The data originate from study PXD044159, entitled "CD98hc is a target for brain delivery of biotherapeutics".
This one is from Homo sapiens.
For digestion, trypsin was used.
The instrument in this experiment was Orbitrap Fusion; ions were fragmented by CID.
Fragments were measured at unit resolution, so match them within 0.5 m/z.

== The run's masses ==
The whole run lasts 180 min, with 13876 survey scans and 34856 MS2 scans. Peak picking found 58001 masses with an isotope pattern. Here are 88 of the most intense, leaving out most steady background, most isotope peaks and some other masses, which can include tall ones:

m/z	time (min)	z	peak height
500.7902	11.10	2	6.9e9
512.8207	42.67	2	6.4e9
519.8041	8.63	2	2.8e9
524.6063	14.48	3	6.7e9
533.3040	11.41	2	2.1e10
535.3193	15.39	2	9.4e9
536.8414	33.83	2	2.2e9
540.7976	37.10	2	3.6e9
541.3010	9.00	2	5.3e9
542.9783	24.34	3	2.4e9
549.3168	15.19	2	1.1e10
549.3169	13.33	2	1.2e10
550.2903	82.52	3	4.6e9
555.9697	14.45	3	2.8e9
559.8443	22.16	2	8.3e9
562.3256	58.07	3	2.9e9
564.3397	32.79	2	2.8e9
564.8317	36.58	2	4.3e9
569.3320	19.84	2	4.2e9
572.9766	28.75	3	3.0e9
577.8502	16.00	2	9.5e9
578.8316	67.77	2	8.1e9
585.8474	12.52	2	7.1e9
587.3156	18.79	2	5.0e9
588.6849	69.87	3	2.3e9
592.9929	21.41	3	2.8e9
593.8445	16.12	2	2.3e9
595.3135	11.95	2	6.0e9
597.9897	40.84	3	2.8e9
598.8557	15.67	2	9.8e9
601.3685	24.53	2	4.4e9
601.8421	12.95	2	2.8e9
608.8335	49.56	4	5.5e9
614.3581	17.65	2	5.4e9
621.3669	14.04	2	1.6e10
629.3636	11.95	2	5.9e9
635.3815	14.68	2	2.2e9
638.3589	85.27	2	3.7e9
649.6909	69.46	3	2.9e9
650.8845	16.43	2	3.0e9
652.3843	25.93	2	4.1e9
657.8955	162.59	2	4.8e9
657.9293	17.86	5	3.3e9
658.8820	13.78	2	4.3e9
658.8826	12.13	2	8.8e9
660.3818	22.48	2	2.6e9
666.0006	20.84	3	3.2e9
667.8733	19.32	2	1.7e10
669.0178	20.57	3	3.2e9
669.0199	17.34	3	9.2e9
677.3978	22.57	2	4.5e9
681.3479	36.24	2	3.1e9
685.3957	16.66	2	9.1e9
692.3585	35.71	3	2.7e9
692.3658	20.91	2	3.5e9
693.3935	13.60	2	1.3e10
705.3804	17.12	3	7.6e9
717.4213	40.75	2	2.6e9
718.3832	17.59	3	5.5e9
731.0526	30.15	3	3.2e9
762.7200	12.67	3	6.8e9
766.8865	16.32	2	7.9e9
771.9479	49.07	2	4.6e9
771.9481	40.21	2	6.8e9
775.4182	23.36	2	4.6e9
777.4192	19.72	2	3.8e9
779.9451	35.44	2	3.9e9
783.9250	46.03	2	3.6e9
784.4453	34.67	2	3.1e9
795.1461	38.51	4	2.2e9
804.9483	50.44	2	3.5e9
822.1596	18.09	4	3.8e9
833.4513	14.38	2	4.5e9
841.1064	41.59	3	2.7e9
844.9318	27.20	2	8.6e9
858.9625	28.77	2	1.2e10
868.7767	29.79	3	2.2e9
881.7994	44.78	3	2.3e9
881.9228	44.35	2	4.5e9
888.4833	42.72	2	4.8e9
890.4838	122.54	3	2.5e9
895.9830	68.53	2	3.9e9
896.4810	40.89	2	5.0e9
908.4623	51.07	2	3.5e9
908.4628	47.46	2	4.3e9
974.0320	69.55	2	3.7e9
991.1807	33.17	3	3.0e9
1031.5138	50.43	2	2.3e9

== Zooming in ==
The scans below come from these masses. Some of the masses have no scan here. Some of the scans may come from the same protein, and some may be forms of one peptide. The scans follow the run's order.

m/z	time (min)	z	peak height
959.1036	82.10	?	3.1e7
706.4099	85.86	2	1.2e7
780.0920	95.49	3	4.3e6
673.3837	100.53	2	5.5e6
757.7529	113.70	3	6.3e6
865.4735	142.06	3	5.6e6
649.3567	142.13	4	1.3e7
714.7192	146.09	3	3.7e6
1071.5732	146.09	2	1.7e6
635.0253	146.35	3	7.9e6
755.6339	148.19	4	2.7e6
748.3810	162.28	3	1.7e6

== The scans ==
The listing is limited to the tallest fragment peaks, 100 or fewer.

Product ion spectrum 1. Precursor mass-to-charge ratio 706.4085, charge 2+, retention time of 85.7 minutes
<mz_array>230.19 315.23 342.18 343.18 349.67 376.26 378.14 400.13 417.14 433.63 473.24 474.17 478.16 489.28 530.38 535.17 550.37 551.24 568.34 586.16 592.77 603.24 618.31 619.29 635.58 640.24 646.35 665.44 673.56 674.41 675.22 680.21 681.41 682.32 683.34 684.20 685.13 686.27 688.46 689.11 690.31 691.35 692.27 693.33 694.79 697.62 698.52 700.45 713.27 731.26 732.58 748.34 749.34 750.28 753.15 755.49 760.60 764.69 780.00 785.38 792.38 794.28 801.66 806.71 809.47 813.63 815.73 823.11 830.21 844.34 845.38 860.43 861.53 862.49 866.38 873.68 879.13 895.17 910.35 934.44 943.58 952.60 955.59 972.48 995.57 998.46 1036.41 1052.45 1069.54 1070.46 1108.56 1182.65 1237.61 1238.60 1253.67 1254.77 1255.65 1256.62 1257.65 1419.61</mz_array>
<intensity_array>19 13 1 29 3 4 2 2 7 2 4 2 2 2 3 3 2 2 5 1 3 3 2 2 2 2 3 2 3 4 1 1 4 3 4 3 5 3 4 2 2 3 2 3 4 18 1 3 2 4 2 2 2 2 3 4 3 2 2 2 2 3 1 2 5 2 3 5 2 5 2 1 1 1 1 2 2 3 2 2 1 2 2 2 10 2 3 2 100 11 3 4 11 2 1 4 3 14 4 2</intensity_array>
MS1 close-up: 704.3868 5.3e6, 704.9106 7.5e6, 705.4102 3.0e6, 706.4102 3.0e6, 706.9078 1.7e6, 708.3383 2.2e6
Ranked matches:
  [+229.1629]-LPQLQGEIER (99%)
Marked peaks: 315.23 is a1, 343.18 is b1, 417.14 is y3, 550.37 is b3-H2O, 551.24 is b3-NH3, 568.34 is b3, 603.24 is y5, 681.41 is b4, 697.62 is prec-H2O^2+, 731.26 is y6, 809.47 is b5, 844.34 is y7, 845.38 is y7 13C, 972.48 is y8, 995.57 is b7, 1069.54 is y9, 1070.46 is y9 13C, 1108.56 is b8, 1237.61 is b9, 1238.60 is b9 13C

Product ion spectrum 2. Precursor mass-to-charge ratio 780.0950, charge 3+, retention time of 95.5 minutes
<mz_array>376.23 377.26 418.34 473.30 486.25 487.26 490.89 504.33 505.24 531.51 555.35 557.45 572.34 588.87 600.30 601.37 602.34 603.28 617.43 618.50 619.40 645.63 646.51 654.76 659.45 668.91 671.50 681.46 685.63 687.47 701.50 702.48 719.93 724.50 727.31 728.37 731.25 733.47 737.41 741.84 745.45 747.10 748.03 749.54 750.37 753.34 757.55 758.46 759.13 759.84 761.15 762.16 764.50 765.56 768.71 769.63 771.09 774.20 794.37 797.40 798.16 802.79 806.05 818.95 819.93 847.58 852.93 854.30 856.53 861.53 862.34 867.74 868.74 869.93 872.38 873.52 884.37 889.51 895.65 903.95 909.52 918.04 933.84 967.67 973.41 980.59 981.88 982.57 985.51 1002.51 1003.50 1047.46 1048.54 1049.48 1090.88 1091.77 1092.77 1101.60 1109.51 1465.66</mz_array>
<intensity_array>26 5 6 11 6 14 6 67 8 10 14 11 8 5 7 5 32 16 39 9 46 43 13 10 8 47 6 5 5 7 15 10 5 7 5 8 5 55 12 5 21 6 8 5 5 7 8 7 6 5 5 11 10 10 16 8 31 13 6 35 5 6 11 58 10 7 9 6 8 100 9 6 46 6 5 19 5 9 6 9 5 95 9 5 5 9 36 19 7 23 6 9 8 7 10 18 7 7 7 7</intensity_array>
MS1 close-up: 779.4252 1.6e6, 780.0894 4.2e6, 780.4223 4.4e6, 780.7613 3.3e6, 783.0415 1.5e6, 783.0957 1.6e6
Ranked matches:
  [+229.1629]-QLEHGWEQVEQQIQK[+229.1629] (90%)
Marked peaks: 376.23 is y1, 377.26 is y1 13C, 487.26 is y2-NH3, 490.89 is b6^2+, 504.33 is y2, 505.24 is y2 13C, 555.35 is b7^2+, 572.34 is a3, 600.30 is b3, 617.43 is y3, 618.50 is y3 13C, 619.40 is b8^2+, 668.91 is b9^2+, 728.37 is y4-NH3, 733.47 is b10^2+, 737.41 is b4, 745.45 is y4, 774.20 is prec-H2O^3+, 794.37 is b5, 797.40 is b11^2+, 856.53 is y5-NH3, 861.53 is b12^2+, 873.52 is y5, 918.04 is b13^2+, 980.59 is b6, 981.88 is b14^2+, 985.51 is y6-NH3, 1002.51 is y6, 1003.50 is y6 13C, 1101.60 is y7, 1109.51 is b7, 1465.66 is b10

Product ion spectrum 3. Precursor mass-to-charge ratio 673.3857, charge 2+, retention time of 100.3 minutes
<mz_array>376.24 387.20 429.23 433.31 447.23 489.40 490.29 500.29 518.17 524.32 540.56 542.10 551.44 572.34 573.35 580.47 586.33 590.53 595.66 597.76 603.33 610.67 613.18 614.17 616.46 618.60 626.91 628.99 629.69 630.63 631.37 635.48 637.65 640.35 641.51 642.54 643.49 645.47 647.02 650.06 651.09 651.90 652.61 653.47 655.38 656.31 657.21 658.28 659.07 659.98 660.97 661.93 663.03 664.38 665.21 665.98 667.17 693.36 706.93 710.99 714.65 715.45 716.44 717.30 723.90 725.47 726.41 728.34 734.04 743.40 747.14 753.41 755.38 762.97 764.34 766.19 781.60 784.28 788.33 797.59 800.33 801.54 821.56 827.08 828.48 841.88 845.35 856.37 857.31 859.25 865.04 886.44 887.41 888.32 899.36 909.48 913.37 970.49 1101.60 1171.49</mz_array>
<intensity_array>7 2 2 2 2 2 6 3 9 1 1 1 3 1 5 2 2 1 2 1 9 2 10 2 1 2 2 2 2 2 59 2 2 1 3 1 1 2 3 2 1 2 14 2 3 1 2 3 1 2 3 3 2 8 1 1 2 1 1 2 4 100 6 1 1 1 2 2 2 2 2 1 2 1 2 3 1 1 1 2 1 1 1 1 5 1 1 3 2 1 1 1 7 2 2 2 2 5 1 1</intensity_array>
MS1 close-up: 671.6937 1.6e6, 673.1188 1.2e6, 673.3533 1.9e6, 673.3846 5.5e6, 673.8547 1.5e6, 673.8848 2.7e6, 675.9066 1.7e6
Ranked matches:
  MISDAIPELK[+229.1629] (99%)
Marked peaks: 376.24 is y1, 447.23 is b4, 489.40 is y2, 490.29 is a5, 500.29 is b5-H2O, 518.17 is b5, 551.44 is y8^2+, 603.33 is a6, 613.18 is b6-H2O, 614.17 is b6-H2O 13C, 631.37 is b6, 664.38 is prec-H2O^2+, 715.45 is y4, 716.44 is y4 13C, 828.48 is y5, 970.49 is b9

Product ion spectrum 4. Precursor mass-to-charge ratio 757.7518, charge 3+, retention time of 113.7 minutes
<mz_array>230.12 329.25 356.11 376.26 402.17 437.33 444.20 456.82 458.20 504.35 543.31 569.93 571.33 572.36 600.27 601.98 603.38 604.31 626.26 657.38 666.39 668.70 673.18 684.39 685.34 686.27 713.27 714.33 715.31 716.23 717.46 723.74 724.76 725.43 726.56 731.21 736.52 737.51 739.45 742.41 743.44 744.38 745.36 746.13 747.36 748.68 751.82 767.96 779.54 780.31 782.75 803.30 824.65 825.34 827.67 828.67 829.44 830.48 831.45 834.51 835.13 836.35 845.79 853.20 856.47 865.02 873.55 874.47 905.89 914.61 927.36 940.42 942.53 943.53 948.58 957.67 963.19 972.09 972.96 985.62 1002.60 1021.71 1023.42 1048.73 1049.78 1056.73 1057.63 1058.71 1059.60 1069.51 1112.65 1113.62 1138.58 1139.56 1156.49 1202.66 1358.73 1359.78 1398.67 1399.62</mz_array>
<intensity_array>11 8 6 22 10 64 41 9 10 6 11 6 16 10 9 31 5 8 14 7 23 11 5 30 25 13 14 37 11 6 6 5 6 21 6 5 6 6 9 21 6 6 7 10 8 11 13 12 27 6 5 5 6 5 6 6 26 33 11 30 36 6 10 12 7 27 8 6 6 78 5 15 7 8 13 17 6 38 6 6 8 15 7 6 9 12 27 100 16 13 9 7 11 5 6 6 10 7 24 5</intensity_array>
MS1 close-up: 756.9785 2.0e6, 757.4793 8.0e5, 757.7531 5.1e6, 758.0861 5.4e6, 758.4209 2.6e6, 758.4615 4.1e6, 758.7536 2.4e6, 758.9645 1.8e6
Ranked matches:
  [+229.1629]-VDVGNPEESLEMPLRK[+229.1629] (99%)
Marked peaks: 329.25 is b1, 376.26 is y1, 437.33 is y5^2+, 444.20 is b2, 543.31 is b3, 600.27 is b4, 601.98 is y8^2+, 626.26 is b10-H2O^2+, 666.39 is y9^2+, 714.33 is b5, 715.31 is b5 13C, 725.43 is y4-NH3, 726.56 is y4-NH3 13C, 742.41 is y4, 743.44 is y4 13C, 751.82 is prec-H2O^3+, 779.54 is y11^2+, 865.02 is y13^2+, 873.55 is y5, 914.61 is y14^2+, 940.42 is b7, 948.58 is b15^2+, 972.09 is y15^2+, 1002.60 is y6, 1069.51 is b8, 1156.49 is b9, 1202.66 is y8, 1398.67 is b11, 1399.62 is b11 13C

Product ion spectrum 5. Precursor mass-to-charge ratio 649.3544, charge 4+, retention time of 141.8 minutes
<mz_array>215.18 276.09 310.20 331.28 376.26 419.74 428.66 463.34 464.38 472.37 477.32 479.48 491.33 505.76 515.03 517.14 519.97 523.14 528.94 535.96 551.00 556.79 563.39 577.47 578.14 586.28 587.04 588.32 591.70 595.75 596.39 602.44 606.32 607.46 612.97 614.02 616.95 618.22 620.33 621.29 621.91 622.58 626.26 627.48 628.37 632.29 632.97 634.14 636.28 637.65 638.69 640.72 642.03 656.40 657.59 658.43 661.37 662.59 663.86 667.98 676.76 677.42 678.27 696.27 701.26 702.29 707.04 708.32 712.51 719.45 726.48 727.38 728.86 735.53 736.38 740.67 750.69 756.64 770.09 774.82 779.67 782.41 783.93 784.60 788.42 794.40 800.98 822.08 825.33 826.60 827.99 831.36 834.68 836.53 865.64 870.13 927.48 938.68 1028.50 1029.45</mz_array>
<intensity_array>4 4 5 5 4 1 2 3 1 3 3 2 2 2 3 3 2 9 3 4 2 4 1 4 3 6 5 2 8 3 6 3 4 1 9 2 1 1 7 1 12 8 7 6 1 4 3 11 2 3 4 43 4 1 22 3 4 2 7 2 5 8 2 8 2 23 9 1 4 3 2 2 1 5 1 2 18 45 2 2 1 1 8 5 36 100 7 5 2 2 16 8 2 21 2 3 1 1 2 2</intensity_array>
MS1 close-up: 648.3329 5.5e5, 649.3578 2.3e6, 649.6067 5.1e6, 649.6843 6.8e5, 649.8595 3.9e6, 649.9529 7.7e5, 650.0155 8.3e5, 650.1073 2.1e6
Ranked matches:
  LTLYDIAHTPGVAADLSHIETK[+229.1629] (99%)
Marked peaks: 215.18 is b2, 310.20 is b3-H2O, 376.26 is y1, 477.32 is y2, 523.14 is y13^3+, 621.91 is y9^2+, 657.59 is y10^2+, 696.27 is y18-H2O^3+, 702.29 is y18^3+ or y4-NH3, 707.04 is y11^2+ or b20^3+, 712.51 is b14^2+, 735.53 is y12^2+, 756.64 is y19^3+, 770.09 is b15^2+, 783.93 is y13^2+, 794.40 is y20^3+, 827.99 is y21^3+, 834.68 is y14^2+, 870.13 is b17^2+, 1028.50 is b9, 1029.45 is b9 13C

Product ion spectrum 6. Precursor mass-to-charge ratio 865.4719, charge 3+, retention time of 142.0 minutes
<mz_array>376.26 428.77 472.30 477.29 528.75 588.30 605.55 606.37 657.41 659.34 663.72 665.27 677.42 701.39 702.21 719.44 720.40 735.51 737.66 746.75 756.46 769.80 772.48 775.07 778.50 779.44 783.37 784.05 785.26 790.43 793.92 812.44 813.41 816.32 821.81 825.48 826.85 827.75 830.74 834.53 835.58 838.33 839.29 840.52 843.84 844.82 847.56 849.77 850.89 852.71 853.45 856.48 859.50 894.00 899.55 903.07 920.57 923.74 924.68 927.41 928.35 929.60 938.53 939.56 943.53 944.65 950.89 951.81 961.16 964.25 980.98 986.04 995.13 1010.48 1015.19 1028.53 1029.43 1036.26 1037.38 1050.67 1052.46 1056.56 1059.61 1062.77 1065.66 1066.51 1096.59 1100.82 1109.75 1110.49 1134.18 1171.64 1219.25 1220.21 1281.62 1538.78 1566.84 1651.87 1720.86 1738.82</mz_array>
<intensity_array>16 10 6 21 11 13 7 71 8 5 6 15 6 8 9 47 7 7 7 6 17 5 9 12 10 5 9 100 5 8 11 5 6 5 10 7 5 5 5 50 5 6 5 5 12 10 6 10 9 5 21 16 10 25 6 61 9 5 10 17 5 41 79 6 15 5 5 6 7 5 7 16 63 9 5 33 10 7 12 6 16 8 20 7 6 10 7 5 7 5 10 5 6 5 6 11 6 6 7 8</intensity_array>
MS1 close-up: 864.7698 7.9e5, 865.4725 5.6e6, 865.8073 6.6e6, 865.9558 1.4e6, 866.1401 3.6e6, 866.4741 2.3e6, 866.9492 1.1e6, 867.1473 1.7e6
Same neutral mass as scan 5, in a different charge state and at about the same time. Shared peaks include that scan's b9, b15^2+, y1, y2, y12^2+, y13^2+, y14^2+ and y19^3+.
Ranked matches:
  LTLYDIAHTPGVAADLSHIETK[+229.1629] (99%)
Marked peaks: 376.26 is y1, 428.77 is y5^2+, 472.30 is y6^2+, 477.29 is y2, 528.75 is y7^2+, 588.30 is b5-H2O or y3-H2O, 606.37 is y3, 701.39 is b6-H2O or y4-H2O, 702.21 is y18^3+, 719.44 is y4, 720.40 is y4 13C, 735.51 is y12^2+, 756.46 is y19^3+, 769.80 is b15^2+, 772.48 is b7-H2O, 775.07 is y13-H2O^2+, 784.05 is y13^2+, 790.43 is b7, 825.48 is y14-H2O^2+, 834.53 is y14^2+, 856.48 is y5, 859.50 is prec-H2O^3+, 894.00 is y15-H2O^2+, 903.07 is y15^2+, 927.41 is b8, 928.35 is b8 13C, 929.60 is b18-H2O^2+ or y16-H2O^2+, 938.53 is y16^2+ or b18^2+, 943.53 is y6, 944.65 is y6 13C, 986.04 is b19-H2O^2+ or y17-H2O^2+, 995.13 is b19^2+ or y17^2+, 1010.48 is b9-H2O, 1028.53 is b9, 1029.43 is b9 13C, 1052.46 is y18^2+, 1056.56 is y7, 1059.61 is b20^2+, 1134.18 is y19^2+, 1171.64 is y8, 1281.62 is b12, 1538.78 is b15, 1566.84 is y13, 1651.87 is b16, 1720.86 is b17-H2O, 1738.82 is b17

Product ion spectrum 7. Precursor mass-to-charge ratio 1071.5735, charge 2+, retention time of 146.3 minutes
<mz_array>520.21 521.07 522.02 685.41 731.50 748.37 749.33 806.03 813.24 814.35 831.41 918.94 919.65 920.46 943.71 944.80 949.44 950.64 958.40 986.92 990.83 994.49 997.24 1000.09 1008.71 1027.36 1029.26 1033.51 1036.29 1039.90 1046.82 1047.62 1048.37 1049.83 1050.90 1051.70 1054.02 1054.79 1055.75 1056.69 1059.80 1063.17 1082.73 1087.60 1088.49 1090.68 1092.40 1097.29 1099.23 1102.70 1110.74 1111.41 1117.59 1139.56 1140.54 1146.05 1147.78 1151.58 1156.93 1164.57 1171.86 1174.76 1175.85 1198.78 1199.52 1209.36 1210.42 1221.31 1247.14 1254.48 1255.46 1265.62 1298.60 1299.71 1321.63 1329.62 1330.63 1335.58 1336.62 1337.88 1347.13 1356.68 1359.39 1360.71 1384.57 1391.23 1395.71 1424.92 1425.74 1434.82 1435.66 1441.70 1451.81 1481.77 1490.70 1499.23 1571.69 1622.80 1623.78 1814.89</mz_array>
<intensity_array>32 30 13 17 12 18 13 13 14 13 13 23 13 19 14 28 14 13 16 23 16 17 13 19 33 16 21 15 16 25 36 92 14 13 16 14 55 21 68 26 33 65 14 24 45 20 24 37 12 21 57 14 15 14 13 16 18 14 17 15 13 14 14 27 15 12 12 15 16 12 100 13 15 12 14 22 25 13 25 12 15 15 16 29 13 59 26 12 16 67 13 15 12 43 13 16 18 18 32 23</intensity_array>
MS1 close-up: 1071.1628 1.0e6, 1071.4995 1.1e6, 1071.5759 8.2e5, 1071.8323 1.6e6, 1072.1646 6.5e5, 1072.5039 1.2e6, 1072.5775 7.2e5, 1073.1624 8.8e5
Ranked matches:
  [+229.1629]-VNELQNQPLELDTMLR (90%)
Marked peaks: 520.21 is y4, 685.41 is b4, 748.37 is y6, 1055.75 is b7, 1056.69 is b7 13C, 1087.60 is y9, 1265.62 is b9, 1329.62 is y11, 1622.80 is b12

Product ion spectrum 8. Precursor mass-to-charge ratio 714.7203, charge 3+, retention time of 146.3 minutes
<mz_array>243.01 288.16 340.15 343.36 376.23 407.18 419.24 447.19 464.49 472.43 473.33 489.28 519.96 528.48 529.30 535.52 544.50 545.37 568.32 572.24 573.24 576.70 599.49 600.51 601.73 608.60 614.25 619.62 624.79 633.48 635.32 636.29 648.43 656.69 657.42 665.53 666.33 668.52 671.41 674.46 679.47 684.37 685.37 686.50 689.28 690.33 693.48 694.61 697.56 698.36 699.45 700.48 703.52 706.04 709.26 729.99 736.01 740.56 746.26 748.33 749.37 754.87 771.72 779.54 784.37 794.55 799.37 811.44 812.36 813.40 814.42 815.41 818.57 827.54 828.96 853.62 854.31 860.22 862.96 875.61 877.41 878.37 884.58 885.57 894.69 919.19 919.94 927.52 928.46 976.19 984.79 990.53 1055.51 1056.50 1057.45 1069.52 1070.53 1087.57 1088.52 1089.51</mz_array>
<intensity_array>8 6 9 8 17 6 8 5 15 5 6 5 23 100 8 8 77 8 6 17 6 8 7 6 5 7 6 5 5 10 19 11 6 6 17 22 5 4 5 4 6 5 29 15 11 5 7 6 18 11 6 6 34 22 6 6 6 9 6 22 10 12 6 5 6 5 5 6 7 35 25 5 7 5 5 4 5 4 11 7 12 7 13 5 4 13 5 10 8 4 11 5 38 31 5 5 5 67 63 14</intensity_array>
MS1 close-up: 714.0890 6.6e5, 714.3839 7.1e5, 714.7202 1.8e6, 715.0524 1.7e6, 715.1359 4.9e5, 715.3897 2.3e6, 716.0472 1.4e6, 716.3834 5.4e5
The same neutral mass as scan 7, in a different charge state and at about the same time. The peaks in common include scan 7's b4, b7, y6 and y9.
Ranked matches:
  [+229.1629]-VNELQNQPLELDTMLR (99%)
Marked peaks: 288.16 is y2, 419.24 is y3, 528.48 is b7^2+, 544.50 is y9^2+, 572.24 is b3, 573.24 is b3 13C, 576.70 is b8^2+, 633.48 is b9^2+, 635.32 is y5, 665.53 is y11^2+, 685.37 is b4, 686.50 is b4 13C, 748.33 is y6, 749.37 is y6 13C, 754.87 is b11^2+, 813.40 is b5, 877.41 is y7, 878.37 is y7 13C, 927.52 is b6, 984.79 is b15^2+, 990.53 is y8, 1055.51 is b7, 1056.50 is b7 13C, 1087.57 is y9

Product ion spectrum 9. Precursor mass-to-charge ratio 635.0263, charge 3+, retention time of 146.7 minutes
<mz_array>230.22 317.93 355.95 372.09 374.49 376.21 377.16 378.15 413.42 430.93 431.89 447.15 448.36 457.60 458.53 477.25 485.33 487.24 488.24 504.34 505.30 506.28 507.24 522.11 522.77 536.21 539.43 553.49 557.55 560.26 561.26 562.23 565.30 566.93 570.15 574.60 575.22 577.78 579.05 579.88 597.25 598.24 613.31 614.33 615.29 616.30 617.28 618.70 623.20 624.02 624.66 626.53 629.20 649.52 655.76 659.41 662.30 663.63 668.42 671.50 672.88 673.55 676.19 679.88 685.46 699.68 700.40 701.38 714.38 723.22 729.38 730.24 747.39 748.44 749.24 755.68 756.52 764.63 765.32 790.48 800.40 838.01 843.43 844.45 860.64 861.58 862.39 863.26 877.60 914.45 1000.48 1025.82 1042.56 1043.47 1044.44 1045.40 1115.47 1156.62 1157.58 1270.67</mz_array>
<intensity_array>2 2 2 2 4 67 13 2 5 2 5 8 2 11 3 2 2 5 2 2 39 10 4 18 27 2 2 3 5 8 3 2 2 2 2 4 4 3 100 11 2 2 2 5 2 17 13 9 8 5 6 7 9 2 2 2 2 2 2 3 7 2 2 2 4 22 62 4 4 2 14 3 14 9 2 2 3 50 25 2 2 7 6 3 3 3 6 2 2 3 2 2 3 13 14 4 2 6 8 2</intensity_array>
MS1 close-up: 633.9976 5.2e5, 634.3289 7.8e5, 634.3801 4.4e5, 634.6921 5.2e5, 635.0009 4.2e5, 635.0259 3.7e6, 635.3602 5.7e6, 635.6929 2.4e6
Ranked matches:
  [+229.1629]-GLC[+57.0215]PSVAEIIEEK[+229.1629] (99%)
Marked peaks: 376.21 is y1, 377.16 is y1 13C, 457.60 is b7^2+, 487.24 is y2-H2O, 505.30 is y2, 506.28 is y2 13C, 522.77 is b8^2+, 560.26 is b3, 561.26 is b3 13C, 579.05 is b9^2+, 616.30 is y3-H2O, 629.20 is prec-H2O^3+, 699.68 is b11^2+, 729.38 is y4-H2O, 730.24 is y4-H2O 13C, 747.39 is y4, 764.63 is b12^2+, 914.45 is b7, 1042.56 is y7-H2O, 1043.47 is b8, 1156.62 is b9

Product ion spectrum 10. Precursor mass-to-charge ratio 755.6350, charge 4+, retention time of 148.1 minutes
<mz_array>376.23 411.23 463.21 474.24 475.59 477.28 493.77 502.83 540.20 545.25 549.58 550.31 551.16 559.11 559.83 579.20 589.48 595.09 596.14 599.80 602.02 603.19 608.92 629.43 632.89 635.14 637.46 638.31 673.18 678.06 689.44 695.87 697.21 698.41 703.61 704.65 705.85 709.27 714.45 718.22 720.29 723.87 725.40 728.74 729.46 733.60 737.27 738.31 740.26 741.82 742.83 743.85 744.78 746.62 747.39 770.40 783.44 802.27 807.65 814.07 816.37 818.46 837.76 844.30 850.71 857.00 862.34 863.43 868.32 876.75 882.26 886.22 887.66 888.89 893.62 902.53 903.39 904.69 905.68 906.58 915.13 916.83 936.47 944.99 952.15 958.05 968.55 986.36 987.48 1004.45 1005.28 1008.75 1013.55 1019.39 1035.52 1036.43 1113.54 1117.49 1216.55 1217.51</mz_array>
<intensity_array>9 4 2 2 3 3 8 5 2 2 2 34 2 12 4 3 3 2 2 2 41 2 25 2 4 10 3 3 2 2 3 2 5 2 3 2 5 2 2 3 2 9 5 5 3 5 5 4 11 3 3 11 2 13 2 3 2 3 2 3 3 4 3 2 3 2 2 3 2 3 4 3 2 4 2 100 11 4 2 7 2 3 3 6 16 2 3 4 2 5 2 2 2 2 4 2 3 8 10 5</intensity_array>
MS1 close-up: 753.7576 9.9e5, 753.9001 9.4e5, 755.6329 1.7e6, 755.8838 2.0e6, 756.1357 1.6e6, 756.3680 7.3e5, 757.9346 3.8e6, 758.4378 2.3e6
Ranked matches:
  [+229.1629]-YSEMYTIVPAEIESQVEEC[+57.0215]RK[+229.1629] (99%)
Marked peaks: 376.23 is y1, 602.02 is y13^3+, 608.92 is b8^2+, 635.14 is y14^3+, 740.26 is b4, 902.53 is y13^2+, 952.15 is y14^2+, 1004.45 is b6, 1005.28 is b6 13C, 1117.49 is b7, 1216.55 is b8, 1217.51 is b8 13C

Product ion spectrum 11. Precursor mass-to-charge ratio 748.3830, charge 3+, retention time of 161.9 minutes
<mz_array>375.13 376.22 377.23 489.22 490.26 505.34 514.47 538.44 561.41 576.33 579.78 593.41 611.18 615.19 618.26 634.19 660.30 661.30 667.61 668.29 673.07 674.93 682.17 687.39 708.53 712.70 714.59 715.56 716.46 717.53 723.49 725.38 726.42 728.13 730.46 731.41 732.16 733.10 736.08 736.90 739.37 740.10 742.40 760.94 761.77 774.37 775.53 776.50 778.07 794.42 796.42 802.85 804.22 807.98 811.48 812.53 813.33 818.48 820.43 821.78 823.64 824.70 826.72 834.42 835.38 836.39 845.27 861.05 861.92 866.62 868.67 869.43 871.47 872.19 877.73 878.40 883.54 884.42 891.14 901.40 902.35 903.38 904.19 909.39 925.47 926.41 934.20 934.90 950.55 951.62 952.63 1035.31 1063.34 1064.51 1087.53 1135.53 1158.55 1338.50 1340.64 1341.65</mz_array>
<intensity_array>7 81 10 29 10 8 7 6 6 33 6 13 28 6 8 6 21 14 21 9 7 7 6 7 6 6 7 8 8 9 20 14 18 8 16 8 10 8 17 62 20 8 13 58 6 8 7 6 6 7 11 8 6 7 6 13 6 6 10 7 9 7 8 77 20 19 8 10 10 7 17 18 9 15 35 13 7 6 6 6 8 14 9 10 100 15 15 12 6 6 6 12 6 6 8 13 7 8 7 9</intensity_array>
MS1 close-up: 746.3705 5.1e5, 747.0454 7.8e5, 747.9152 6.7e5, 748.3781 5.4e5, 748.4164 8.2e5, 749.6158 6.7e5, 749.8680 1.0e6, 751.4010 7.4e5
Ranked matches:
  [+229.1629]-GDDTSC[+57.0215]ENLLDAFSIK[+229.1629] (99%)
Marked peaks: 376.22 is y1, 377.23 is y1 13C, 489.22 is y2 or a3, 576.33 is y3, 611.18 is b9^2+, 618.26 is b4, 667.61 is b10^2+, 723.49 is y4, 725.38 is b11^2+, 742.40 is prec-H2O^3+, 760.94 is b12^2+, 794.42 is y5, 834.42 is b13^2+, 877.73 is b14^2+, 909.39 is y6, 925.47 is b15-H2O^2+, 934.90 is b15^2+, 1135.53 is y8

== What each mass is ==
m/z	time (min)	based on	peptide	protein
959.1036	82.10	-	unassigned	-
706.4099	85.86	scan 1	[+229.1629]-LPQLQGEIER	SYNE2
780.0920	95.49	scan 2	[+229.1629]-QLEHGWEQVEQQIQK[+229.1629]	SYNE2
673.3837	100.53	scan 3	MISDAIPELK[+229.1629]	MDH2
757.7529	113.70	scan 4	[+229.1629]-VDVGNPEESLEMPLRK[+229.1629]	SYNE2
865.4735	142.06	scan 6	LTLYDIAHTPGVAADLSHIETK[+229.1629]	MDH2
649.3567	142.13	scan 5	LTLYDIAHTPGVAADLSHIETK[+229.1629]	MDH2
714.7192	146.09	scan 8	[+229.1629]-VNELQNQPLELDTMLR	SYNE2
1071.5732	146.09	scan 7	[+229.1629]-VNELQNQPLELDTMLR	SYNE2
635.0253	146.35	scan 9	[+229.1629]-GLC[+57.0215]PSVAEIIEEK[+229.1629]	SYNE2
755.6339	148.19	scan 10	[+229.1629]-YSEMYTIVPAEIESQVEEC[+57.0215]RK[+229.1629]	SYNE2
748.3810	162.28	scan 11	[+229.1629]-GDDTSC[+57.0215]ENLLDAFSIK[+229.1629]	SYNE2

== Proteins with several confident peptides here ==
- Scans 1, 2, 4, 7, 8, 9, 10 and 11: 7 peptides of Nesprin-2 (SYNE2, Q8WXH0). These scans cover residues 1394-1409, 2436-2451, 2602-2616, 3284-3299, 3646-3666, 4032-4041 and 5346-5358 of its 6885 residues.
- Scans 3, 5 and 6: 2 peptides of Malate dehydrogenase, mitochondrial (MDH2, P40926). These scans cover residues 53-74 and 315-324 of its 338 residues.